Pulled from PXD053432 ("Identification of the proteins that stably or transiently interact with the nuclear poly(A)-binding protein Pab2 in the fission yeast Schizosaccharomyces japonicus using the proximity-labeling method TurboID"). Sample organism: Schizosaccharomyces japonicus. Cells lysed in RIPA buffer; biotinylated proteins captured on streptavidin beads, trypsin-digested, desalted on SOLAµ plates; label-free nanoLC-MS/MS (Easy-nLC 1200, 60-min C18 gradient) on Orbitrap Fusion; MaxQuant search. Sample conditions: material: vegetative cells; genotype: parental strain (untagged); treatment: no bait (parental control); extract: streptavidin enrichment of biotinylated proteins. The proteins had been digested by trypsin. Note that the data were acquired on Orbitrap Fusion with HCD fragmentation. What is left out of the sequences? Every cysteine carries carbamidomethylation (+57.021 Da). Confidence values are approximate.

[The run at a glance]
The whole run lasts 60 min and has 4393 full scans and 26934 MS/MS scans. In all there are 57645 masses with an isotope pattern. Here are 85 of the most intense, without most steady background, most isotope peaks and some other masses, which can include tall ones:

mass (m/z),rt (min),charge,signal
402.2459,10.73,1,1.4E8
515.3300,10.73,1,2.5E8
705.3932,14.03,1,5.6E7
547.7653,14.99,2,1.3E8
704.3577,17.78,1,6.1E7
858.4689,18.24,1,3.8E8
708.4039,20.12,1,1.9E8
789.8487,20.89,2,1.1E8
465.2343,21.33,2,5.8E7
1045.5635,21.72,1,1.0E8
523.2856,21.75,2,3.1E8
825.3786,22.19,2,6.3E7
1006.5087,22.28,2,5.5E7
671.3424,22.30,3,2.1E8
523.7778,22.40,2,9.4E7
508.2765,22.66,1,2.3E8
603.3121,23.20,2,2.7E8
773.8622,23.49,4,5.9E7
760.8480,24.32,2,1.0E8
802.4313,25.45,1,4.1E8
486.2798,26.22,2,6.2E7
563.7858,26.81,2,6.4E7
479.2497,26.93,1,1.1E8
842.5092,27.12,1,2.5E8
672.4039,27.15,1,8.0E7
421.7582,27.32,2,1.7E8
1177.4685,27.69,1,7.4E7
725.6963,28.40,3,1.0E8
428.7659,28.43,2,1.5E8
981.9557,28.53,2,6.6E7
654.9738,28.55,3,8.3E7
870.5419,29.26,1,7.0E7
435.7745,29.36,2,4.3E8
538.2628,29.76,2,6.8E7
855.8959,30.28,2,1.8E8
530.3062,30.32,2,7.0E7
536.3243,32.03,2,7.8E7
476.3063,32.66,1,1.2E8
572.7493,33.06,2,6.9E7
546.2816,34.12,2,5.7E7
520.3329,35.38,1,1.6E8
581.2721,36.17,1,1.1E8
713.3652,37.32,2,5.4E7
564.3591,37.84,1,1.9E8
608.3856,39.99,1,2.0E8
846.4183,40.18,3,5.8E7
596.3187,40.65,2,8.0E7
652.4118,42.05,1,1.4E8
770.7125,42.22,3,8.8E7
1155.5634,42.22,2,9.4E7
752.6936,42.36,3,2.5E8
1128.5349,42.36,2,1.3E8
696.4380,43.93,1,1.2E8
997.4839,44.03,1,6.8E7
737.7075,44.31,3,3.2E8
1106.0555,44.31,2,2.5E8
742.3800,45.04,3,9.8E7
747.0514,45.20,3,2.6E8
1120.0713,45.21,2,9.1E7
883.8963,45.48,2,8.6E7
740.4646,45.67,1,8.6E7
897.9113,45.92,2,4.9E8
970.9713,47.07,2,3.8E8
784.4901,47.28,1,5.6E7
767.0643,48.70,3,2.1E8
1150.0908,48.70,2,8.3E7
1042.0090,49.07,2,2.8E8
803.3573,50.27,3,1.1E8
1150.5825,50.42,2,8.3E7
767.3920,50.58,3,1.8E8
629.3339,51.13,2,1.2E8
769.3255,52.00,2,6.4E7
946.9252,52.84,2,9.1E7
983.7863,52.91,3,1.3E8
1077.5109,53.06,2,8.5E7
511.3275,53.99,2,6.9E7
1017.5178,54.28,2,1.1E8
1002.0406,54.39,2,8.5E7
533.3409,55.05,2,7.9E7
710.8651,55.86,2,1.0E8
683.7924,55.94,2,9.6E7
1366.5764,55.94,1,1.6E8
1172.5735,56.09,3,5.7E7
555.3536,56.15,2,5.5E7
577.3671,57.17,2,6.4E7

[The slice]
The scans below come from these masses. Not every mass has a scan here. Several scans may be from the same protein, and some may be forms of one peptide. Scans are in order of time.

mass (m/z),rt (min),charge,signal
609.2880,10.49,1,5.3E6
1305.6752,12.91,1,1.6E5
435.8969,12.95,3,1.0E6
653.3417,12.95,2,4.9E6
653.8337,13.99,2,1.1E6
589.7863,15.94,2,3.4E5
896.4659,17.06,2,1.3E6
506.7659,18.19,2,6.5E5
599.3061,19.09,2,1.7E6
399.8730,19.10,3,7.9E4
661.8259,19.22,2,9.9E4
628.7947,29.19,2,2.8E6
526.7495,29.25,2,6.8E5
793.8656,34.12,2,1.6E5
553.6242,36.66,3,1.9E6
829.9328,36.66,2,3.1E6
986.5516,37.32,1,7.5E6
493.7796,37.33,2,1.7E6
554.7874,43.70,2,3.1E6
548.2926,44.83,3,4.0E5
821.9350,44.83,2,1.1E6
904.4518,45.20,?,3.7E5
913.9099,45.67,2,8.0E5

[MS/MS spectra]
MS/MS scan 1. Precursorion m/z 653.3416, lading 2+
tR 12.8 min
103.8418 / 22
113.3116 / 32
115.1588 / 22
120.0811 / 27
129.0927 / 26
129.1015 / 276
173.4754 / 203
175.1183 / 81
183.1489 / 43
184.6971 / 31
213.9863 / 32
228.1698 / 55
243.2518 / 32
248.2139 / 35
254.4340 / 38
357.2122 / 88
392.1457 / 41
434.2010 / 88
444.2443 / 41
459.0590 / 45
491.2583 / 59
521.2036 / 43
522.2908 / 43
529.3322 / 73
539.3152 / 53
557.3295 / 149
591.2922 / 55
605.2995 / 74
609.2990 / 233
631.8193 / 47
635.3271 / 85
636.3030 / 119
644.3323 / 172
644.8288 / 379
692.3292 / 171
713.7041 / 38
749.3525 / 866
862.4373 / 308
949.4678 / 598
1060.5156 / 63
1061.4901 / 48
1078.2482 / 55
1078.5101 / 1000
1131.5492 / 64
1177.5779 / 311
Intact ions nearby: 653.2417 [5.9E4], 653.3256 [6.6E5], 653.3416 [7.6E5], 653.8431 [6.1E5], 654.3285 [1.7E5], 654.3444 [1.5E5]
Fragment matches: y1 175.12 | b2 228.17 | b3 357.21 | b4 444.24 | y5 491.26 | a5 529.33 | b5-H2O 539.32 | b5 557.33 | y6 605.30 | precursor-H2O^2 644.33 | precursor-NH3^2 644.83 | y7 692.33 | y8 749.35 | y9 862.44 | y10 949.47 | y11-NH3 1061.49 | y11 1078.51 | y12 1177.58
Ranked matches:
- KVESLGSNSGATR (confidence 0.99)
Source protein: Peptidyl-prolyl cis-trans isomerase (ppi1, B6JYP9)

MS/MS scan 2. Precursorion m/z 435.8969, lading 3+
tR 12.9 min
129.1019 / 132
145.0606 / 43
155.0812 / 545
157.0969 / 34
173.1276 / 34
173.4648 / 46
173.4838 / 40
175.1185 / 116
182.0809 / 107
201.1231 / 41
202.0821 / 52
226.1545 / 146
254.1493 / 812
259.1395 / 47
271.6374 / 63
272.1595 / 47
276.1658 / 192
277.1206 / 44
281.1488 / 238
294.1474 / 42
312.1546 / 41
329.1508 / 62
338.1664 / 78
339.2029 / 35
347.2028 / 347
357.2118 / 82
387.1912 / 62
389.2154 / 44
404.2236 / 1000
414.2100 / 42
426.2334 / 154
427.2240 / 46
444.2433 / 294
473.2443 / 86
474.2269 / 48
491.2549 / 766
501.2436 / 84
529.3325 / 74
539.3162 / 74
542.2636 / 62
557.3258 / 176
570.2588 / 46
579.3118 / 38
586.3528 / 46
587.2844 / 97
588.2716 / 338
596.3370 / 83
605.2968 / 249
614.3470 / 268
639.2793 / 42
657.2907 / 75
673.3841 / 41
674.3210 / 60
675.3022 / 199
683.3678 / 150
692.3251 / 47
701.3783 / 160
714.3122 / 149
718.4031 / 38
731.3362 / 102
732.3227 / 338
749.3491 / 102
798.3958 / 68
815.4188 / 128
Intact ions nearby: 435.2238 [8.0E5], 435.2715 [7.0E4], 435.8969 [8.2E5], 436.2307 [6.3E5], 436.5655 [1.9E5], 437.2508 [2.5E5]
The same neutral mass as scan 1, in a different charge state and at about the same time. Recurring here: that scan's b3, b4, b5, y1, y5, y6, y7 and y8.
Fragment matches: internal GS 145.06 | internal SL-CO 173.13 | y1 175.12 | internal SL 201.12 | internal SN 202.08 | y2-NH3 259.14 | y2 276.17 | y6-H2O^2 294.15 | b3-H2O 339.20 | y3 347.20 | b3 357.21 | y4 404.22 | b4-H2O 426.23 | b4 444.24 | y5-H2O 473.24 | y5-NH3 474.23 | y5 491.25 | a5 529.33 | b5-H2O 539.32 | b5 557.33 | a6 586.35 | y6-H2O 587.28 | y6-NH3 588.27 | b6-H2O 596.34 | y6 605.30 | b6 614.35 | a7 673.38 | y7-H2O 674.32 | y7-NH3 675.30 | b7-H2O 683.37 | y7 692.33 | b7 701.38 | y8-H2O 731.34 | y8-NH3 732.32 | y8 749.35 | b8-NH3 798.40 | b8 815.42
Ranked matches:
- KVESLGSNSGATR (confidence 0.99)
Source protein: Peptidyl-prolyl cis-trans isomerase (ppi1, B6JYP9)

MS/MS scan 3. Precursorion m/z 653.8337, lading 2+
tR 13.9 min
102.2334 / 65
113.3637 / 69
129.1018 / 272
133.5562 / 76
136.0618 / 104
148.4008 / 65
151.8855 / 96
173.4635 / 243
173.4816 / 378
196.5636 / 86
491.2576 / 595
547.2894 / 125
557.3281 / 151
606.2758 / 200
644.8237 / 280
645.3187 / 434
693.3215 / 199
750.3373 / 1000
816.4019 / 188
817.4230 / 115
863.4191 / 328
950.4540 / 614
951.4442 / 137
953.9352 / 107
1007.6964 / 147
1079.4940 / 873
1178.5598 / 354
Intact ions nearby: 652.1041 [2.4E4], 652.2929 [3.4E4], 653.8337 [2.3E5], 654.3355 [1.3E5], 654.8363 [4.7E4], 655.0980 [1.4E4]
Relative to scan 2, the neutral mass is about 0.98 Da heavier. Recurring here: scan 2's b5 and y5. Shifted by that mass: scan 2's b8 to 816.40, y6 to 606.28, y7 to 693.32, y8 to 750.34.
Fragment matches: y5 491.26 | b5 557.33 | y6 606.28 | precursor-H2O^2 644.82 | precursor-NH3^2 645.32 | y7 693.32 | y8 750.34 | b8 816.40 | y9 863.42 | y10 950.45 | y11 1079.49 | y12 1178.56
Ranked matches:
- KVESLGSN(deam)SGATR (confidence 0.99)
Source protein: Peptidyl-prolyl cis-trans isomerase (ppi1, B6JYP9)

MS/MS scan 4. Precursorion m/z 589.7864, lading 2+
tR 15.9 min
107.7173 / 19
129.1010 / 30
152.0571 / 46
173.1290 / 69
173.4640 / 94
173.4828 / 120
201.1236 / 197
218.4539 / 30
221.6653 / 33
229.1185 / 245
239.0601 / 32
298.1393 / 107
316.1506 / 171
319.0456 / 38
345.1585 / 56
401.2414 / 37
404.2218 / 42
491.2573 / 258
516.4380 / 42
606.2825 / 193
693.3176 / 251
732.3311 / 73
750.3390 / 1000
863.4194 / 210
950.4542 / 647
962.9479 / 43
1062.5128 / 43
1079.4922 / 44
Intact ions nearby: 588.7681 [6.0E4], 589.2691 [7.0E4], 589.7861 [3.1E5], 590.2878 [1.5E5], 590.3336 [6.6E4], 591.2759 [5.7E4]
Against scan 3, this peptide measures about 128.09 Da lighter. The peaks in common include that scan's y5, y6, y7, y8, y9, y10 and y11.
Fragment matches: a2 201.12 | b2 229.12 | b3-H2O 298.14 | b3 316.15 | y4 404.22 | y5 491.26 | y6 606.28 | y7 693.32 | y8-H2O 732.33 | y8 750.34 | y9 863.42 | y10 950.45 | y11 1079.49
Ranked matches:
- VESLGSN(deam)SGATR (confidence 0.99)
Source protein: Peptidyl-prolyl cis-trans isomerase (ppi1, B6JYP9)

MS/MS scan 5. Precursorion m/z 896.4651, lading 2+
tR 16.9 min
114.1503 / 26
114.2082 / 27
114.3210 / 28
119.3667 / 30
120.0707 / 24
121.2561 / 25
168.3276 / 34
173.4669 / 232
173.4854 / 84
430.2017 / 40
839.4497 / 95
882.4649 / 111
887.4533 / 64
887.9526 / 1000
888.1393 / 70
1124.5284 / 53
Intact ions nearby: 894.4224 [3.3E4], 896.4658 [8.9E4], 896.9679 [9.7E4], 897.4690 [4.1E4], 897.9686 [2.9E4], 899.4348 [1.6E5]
Fragment matches: no assignments
Ranked matches: no reliable match

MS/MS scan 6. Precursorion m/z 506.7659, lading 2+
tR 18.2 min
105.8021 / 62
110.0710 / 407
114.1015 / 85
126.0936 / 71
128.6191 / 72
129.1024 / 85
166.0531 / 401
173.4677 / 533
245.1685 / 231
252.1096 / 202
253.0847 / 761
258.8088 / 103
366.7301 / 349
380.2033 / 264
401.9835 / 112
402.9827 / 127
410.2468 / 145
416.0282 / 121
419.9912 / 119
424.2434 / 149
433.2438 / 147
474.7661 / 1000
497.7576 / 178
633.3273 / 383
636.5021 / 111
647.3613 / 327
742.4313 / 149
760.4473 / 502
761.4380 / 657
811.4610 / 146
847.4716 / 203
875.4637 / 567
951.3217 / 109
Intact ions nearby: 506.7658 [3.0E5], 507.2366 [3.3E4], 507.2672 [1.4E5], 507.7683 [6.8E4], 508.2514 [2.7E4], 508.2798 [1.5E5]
Fragment matches: Imm-H 110.07 | y1 166.05 | b2 252.11 | y2 253.08 | b3 380.20 | b8^2 424.24 | precursor-CH4SO^2 474.77 | precursor-H2O^2 497.76 | y6 633.33 | b6 647.36 | b7-H2O 742.43 | b7 760.45 | y8-CH4SO 811.46 | b8 847.47 | y8 875.46
Ranked matches:
- HNKPGLLSM(ox) (confidence 0.99)
Source protein: Peptidyl-prolyl cis-trans isomerase (ppi1, B6JYP9)

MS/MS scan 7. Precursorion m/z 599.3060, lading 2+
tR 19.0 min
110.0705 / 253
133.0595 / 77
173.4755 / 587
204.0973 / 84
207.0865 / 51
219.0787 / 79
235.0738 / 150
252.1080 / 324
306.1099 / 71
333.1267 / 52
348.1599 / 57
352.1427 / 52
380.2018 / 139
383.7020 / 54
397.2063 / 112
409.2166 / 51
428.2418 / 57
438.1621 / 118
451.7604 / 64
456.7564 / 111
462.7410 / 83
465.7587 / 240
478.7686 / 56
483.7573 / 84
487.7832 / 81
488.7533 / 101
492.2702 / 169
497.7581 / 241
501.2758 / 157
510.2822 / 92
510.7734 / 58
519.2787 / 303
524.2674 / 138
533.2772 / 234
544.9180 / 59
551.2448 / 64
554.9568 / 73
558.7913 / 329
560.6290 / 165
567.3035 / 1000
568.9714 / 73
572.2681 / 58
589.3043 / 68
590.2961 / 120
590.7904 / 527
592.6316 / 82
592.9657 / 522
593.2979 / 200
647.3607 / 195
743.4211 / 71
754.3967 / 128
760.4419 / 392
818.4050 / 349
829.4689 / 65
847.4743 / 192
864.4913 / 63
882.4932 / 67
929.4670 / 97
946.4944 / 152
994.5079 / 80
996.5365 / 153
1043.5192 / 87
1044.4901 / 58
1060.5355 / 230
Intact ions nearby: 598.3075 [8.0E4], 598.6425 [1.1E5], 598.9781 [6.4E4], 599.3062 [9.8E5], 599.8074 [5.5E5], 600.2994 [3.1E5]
Against scan 6, the neutral mass is about 185.08 Da heavier. Shared peaks include that scan's b2, b3, b6, b7 and b8. Moved by the same mass: scan 6's y2 to 438.16 (y4 here), y6 to 818.41 (y8 here), y8 to 1060.54 (y10 here).
Fragment matches: Imm-H 110.07 | y1 133.06 | y2 204.10 | internal M(ox)A 219.08 | internal SM(ox) 235.07 | b2 252.11 | internal SM(ox)A 306.11 | b3 380.20 | y4 438.16 | b9-H2O^2 488.75 | b9^2 497.76 | b10-H2O^2 524.27 | b10^2 533.28 | y5 551.24 | precursor-CH4SO^2 567.30 | precursor-H2O^2 590.30 | precursor-NH3^2 590.79 | b6 647.36 | b7-NH3 743.42 | b7 760.44 | y8 818.41 | b8-H2O 829.47 | b8 847.47 | y9-CH4SO 882.49 | y9-NH3 929.47 | y9 946.49 | b9 994.51 | y10-CH4SO 996.54 | y10-NH3 1043.52 | y10 1060.54
Ranked matches:
- HNKPGLLSM(ox)AN (confidence 0.99)
Source protein: Peptidyl-prolyl cis-trans isomerase (ppi1, B6JYP9)

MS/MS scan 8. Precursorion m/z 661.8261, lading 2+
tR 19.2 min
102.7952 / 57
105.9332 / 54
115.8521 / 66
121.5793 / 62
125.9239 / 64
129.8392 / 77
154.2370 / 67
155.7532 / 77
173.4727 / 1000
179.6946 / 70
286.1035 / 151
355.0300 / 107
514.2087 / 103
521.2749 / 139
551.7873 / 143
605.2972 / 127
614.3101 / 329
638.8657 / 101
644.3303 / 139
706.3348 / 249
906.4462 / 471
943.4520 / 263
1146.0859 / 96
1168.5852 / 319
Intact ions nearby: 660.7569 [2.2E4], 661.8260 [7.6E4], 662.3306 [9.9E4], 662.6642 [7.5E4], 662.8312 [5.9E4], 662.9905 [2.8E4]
Fragment matches: b3-H2O 286.10 | y10-H2O^2 551.79 | y5 605.30 | y6 706.33 | y8 906.45
Ranked matches:
- DSTITVTNTENK (confidence 0.90)
Source protein: Homoaconitase, mitochondrial (lys2, B6JYB3)

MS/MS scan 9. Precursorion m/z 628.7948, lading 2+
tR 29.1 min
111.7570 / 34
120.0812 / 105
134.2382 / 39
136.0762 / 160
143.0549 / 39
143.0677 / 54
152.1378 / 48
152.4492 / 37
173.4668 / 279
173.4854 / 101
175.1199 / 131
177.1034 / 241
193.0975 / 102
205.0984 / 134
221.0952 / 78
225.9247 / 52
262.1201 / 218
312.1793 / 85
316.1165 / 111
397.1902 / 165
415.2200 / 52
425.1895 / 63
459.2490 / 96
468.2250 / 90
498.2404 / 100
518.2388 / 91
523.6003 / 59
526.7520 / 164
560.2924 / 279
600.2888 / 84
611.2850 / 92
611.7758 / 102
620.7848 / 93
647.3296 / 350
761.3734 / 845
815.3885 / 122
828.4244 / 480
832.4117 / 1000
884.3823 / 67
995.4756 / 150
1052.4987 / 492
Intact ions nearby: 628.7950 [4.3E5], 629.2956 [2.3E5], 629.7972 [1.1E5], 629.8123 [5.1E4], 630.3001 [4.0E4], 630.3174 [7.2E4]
Fragment matches: Imm-F 120.08 | Imm-Y 136.08 | y1 175.12 | a2 177.10 | internal GY-CO 193.10 | b2 205.10 | internal GY 221.10 | b3 262.12 | y2 312.18 | y3 459.25 | y8^2 498.24 | y9-NH3^2 518.24 | y9^2 526.75 | y4 560.29 | y10^2 600.29 | y5 647.33 | y6 761.37 | y7-NH3 815.39 | y7 832.41 | y8 995.48 | y9 1052.50
Ranked matches:
- GFGYANSTFHR (confidence 0.99)
Source protein: Peptidyl-prolyl cis-trans isomerase (ppi1, B6JYP9)

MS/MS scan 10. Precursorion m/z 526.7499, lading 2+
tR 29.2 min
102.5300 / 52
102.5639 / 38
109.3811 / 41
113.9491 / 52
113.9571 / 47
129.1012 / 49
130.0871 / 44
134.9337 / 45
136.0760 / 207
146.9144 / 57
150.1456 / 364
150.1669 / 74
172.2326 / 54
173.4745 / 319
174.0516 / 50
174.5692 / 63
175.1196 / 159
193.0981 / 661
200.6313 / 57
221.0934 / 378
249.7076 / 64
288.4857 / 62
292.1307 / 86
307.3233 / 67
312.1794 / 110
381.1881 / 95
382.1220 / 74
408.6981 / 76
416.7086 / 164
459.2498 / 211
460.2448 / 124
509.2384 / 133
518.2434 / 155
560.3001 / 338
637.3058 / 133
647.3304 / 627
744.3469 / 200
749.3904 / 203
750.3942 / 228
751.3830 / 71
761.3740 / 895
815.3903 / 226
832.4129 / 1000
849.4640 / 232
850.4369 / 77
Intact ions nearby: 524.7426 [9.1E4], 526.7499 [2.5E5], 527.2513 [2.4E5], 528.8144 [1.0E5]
Relative to scan 9, the neutral mass is about 204.09 Da lighter. Recurring here: that scan's y1, y2, y3, y4, y5, y6 and y7.
Fragment matches: Imm-Y 136.08 | y1 175.12 | a2 193.10 | b2 221.09 | b3 292.13 | y2 312.18 | y6^2 381.19 | y7^2 416.71 | y3 459.25 | precursor-NH3^2 518.24 | y4 560.30 | y5 647.33 | y6-NH3 744.35 | y6 761.37 | y7-NH3 815.39 | y7 832.41
Ranked matches:
- GYANSTFHR (confidence 0.99)
Source protein: Peptidyl-prolyl cis-trans isomerase (ppi1, B6JYP9)

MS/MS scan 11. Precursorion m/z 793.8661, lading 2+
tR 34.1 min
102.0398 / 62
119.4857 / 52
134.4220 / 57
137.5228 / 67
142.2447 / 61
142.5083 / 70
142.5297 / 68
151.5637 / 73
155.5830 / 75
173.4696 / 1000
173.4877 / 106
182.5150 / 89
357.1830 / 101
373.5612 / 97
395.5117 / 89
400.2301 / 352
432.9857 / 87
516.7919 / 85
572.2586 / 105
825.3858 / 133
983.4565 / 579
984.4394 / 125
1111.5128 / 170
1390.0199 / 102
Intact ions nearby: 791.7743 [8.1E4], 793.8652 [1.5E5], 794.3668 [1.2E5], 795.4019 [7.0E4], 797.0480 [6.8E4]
Fragment matches: y4 400.23 | y7 825.39 | y9 983.46 | y10 1111.51
Ranked matches:
- FAEQQGTDFYPAGR (confidence 0.90)
Source protein: Homoaconitase, mitochondrial (lys2, B6JYB3)

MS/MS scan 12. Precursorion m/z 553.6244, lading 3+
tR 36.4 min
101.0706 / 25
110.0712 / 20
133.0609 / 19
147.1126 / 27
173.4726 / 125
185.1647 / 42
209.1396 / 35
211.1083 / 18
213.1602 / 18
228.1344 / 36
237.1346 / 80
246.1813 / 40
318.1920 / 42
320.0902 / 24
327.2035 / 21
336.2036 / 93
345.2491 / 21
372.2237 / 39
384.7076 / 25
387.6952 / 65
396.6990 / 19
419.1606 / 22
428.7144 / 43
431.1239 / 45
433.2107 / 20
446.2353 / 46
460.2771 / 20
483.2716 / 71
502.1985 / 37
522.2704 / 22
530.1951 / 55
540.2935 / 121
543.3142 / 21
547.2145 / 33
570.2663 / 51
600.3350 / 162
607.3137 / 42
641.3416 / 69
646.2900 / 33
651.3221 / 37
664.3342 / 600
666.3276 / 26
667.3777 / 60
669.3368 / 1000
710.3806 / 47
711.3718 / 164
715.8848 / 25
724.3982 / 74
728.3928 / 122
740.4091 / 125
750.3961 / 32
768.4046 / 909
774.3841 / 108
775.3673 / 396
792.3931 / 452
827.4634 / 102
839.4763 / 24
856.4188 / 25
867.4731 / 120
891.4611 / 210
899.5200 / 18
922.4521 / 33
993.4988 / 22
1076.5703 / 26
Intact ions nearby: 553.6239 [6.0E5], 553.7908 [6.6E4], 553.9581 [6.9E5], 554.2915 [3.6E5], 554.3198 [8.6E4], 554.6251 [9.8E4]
Fragment matches: Imm-Q 101.07 | Imm-H 110.07 | y1 147.11 | a2 209.14 | internal VQ 228.13 | b2 237.13 | y2 246.18 | b3-H2O 318.19 | internal GM(ox)D 320.09 | internal VVQ 327.20 | b3 336.20 | y3 345.25 | b7^2 384.71 | y7-H2O^2 387.70 | y7^2 396.70 | internal GM(ox)DV 419.16 | internal VFGE 433.21 | y8^2 446.24 | y4 460.28 | b4 483.27 | b5 540.29 | y5-CH4SO 543.31 | y6-CH4SO 600.34 | y5 607.31 | a6 641.34 | b6-H2O 651.32 | y6 664.33 | b6 669.34 | y7-CH4SO 728.39 | a7 740.41 | b7-H2O 750.40 | b7 768.40 | y7-H2O 774.38 | y7-NH3 775.37 | y7 792.39 | y8-CH4SO 827.46 | a8 839.48 | b8 867.47 | y8 891.46
Ranked matches:
- HVVFGEVVQGM(ox)DVVK (confidence 0.99)
Source protein: Peptidyl-prolyl cis-trans isomerase (ppi1, B6JYP9)

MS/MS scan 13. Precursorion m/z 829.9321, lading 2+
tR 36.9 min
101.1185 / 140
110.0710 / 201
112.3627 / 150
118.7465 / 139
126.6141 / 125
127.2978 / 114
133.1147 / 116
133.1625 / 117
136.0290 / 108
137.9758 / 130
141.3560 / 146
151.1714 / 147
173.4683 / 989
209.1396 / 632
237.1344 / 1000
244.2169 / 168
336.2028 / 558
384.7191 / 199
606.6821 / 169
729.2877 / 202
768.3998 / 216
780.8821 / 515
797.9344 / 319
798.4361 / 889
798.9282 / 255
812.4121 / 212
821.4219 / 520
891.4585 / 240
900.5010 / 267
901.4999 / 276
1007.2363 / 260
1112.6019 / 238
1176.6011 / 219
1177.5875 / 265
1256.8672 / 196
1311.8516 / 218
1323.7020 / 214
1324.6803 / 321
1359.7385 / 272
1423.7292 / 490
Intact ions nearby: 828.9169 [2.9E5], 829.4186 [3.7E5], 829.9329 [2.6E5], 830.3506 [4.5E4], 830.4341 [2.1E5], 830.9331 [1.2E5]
The same neutral mass as scan 12, in a different charge state. Recurring here: that scan's b2, b3, b7 and y8.
Fragment matches: Imm-H 110.07 | a2 209.14 | b2 237.13 | b3 336.20 | b7 768.40 | precursor-CH4SO^2 797.93 | precursor-NH3^2 821.42 | y8 891.46 | y11 1176.60
Ranked matches:
- HVVFGEVVQGM(ox)DVVK (confidence 0.90)
Source protein: Peptidyl-prolyl cis-trans isomerase (ppi1, B6JYP9)

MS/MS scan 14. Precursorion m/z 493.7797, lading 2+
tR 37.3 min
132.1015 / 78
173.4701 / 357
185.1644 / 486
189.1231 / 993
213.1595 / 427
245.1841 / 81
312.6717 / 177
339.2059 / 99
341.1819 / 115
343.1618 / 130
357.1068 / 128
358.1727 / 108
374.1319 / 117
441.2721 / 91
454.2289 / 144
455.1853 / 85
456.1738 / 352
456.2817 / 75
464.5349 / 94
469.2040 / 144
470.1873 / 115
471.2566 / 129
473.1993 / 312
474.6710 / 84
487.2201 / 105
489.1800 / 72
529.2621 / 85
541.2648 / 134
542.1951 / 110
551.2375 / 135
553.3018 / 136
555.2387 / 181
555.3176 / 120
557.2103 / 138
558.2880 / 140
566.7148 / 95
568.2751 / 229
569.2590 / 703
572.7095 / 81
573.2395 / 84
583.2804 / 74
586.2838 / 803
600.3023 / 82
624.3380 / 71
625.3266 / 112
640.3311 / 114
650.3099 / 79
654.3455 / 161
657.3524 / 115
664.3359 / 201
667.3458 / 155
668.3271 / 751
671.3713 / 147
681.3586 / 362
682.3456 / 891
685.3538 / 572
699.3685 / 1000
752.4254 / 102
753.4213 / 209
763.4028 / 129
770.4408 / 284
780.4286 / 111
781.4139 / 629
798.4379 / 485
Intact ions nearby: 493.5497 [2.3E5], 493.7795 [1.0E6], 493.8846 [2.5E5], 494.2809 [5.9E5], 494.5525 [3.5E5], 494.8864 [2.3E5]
Fragment matches: a2 185.16 | y2 189.12 | b2 213.16 | internal IDN 343.16 | internal NSGV 358.17 | internal DNSG 374.13 | b4 441.27 | y6-NH3 529.26 | b5 555.32 | b6-H2O 624.34 | b6-NH3 625.33 | a7 671.37 | b7-H2O 681.36 | b7-NH3 682.35 | b7 699.37 | a8 770.44 | b8-H2O 780.43 | b8-NH3 781.41 | b8 798.44
Ranked matches:
- IVIDNSGVVA (confidence 0.99)
Source protein: Peptidyl-prolyl cis-trans isomerase (ppi1, B6JYP9)

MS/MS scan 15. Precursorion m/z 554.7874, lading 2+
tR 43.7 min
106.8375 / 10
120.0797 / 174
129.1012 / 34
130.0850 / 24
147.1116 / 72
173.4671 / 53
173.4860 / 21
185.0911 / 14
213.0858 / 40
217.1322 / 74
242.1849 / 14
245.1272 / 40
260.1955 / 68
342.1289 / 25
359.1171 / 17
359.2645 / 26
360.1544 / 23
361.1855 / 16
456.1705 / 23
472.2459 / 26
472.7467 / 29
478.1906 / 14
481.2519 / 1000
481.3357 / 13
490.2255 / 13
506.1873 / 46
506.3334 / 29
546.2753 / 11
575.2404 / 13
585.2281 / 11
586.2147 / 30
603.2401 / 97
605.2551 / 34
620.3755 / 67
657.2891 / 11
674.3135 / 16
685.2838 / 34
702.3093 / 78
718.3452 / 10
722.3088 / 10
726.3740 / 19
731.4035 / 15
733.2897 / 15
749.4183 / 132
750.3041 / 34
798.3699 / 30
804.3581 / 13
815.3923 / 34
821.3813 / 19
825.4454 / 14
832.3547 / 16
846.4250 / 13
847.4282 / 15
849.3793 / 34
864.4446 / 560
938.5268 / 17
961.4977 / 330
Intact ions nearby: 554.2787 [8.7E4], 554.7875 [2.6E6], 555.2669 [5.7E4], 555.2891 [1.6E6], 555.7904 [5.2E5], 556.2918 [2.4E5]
Fragment matches: Imm-F 120.08 | y1-H2O 129.10 | y1-NH3 130.09 | y1 147.11 | internal PD-CO 185.09 | internal PD 213.09 | a2 217.13 | y2-H2O 242.18 | b2 245.13 | y2 260.20 | internal PDE 342.13 | internal DEN 359.12 | y3 359.26 | b3 360.15 | internal NFV 361.19 | internal PDEN 456.17 | y8-H2O^2 472.25 | y8-H2O^2 isotope 472.75 | y8^2 481.25 | internal ENFV 490.23 | internal DENF 506.19 | y4 506.33 | precursor-NH3^2 546.28 | a5 575.24 | b5-H2O 585.23 | b5-NH3 586.21 | b5 603.24 | y5 620.38 | internal PDENFV 702.31 | a6 722.31 | y6-H2O 731.40 | y6 749.42 | b6 750.30 | a7 821.38 | b7-NH3 832.35 | b7 849.38 | y7 864.44 | y8 961.50
Ranked matches:
- FPDENFVLK (confidence 0.99)
Source protein: Peptidyl-prolyl cis-trans isomerase (ppi1, B6JYP9)

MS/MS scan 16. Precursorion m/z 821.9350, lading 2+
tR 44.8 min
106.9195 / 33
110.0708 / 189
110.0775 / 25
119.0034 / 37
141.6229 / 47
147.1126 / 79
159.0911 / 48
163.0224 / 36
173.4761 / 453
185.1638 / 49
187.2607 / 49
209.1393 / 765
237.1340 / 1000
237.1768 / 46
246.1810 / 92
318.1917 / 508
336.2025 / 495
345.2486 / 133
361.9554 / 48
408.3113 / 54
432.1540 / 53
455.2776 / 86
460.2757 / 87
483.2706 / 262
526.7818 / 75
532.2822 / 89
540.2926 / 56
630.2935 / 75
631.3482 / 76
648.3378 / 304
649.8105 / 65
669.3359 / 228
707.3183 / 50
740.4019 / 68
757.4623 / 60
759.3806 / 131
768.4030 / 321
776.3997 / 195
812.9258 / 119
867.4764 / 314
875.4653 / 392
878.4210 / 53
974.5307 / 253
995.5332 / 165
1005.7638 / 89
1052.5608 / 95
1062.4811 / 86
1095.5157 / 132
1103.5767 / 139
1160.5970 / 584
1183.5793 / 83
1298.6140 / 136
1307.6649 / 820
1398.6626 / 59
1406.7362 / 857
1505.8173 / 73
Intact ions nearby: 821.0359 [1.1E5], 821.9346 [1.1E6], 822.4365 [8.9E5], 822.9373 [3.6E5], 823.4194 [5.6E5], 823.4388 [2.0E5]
Relative to scan 13, the neutral mass is about 15.99 Da lighter. Shared peaks include that scan's b2, b3 and b7. Shifted by that mass: scan 13's y8 to 875.47, y11 to 1160.60.
Fragment matches: Imm-H 110.07 | y1 147.11 | a2 209.14 | b2 237.13 | y2 246.18 | b3-H2O 318.19 | b3 336.20 | y3 345.25 | internal QGMD 432.15 | a4 455.28 | y4 460.28 | b4 483.27 | b10^2 526.78 | b5 540.29 | y6 648.34 | b12^2 649.81 | b6 669.34 | b7 768.40 | y7 776.40 | precursor-H2O^2 812.93 | b8 867.48 | y8 875.47 | y9 974.53 | b9 995.53 | b10 1052.56 | y10 1103.58 | y11 1160.60 | b12 1298.61 | y12 1307.66 | y13 1406.74
Ranked matches:
- HVVFGEVVQGMDVVK (confidence 0.99)
Source protein: Peptidyl-prolyl cis-trans isomerase (ppi1, B6JYP9)

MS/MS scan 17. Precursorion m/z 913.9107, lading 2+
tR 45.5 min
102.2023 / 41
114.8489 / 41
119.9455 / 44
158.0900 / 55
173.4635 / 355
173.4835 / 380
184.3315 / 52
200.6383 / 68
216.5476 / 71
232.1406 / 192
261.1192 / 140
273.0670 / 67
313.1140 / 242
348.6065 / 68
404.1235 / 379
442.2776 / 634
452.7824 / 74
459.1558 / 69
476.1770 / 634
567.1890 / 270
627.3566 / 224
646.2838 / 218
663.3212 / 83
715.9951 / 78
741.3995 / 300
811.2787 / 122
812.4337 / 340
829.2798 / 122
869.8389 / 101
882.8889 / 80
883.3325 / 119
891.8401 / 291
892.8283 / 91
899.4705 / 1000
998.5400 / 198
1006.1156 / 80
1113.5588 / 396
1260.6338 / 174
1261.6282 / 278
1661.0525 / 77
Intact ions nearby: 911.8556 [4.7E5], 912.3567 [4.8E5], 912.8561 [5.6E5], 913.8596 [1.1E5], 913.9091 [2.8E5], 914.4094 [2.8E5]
Fragment matches: y1-NH3 158.09 | y2 232.14 | b3 404.12 | y4 442.28 | b4 567.19 | y6 627.36 | y7 741.40 | b6-H2O 811.28 | y8 812.43 | b6 829.28 | y9 899.47 | y10 998.54 | y11 1113.56 | y12 1260.63
Ranked matches:
- (ac)-SNCYFDVSANGQPLGR (confidence 0.99)
Source protein: Peptidyl-prolyl cis-trans isomerase (ppi1, B6JYP9)

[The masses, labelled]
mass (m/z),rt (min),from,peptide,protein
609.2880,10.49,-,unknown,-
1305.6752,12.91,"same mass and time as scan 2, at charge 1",KVESLGSNSGATR,ppi1
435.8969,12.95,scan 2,KVESLGSNSGATR,ppi1
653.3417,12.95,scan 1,KVESLGSNSGATR,ppi1
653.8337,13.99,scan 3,KVESLGSN(deam)SGATR,ppi1
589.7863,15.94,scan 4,VESLGSN(deam)SGATR,ppi1
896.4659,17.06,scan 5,unknown,-
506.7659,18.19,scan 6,HNKPGLLSM(ox),ppi1
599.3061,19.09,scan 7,HNKPGLLSM(ox)AN,ppi1
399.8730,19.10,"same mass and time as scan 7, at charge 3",HNKPGLLSM(ox)AN,ppi1
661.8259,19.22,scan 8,DSTITVTNTENK,lys2
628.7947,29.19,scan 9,GFGYANSTFHR,ppi1
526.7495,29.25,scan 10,GYANSTFHR,ppi1
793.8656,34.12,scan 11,FAEQQGTDFYPAGR,lys2
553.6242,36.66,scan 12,HVVFGEVVQGM(ox)DVVK,ppi1
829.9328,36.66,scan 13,HVVFGEVVQGM(ox)DVVK,ppi1
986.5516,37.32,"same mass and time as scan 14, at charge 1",IVIDNSGVVA,ppi1
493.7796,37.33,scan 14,IVIDNSGVVA,ppi1
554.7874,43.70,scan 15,FPDENFVLK,ppi1
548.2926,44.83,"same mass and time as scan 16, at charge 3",HVVFGEVVQGMDVVK,ppi1
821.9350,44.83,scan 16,HVVFGEVVQGMDVVK,ppi1
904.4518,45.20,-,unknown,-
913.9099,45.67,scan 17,(ac)-SNCYFDVSANGQPLGR,ppi1

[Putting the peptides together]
- Scans 1, 2, 3, 4, 6, 7, 9, 10, 12, 13, 14, 15, 16 and 17: 10 peptides of Peptidyl-prolyl cis-trans isomerase (ppi1, B6JYP9). These scans cover residues 2-17, 43-53, 81-100, 124-151 and 154-163 of its 163 residues.
- Scans 8 and 11: 2 peptides of Homoaconitase, mitochondrial (lys2, B6JYB3). These scans cover residues 110-123 and 634-645 of its 677 residues.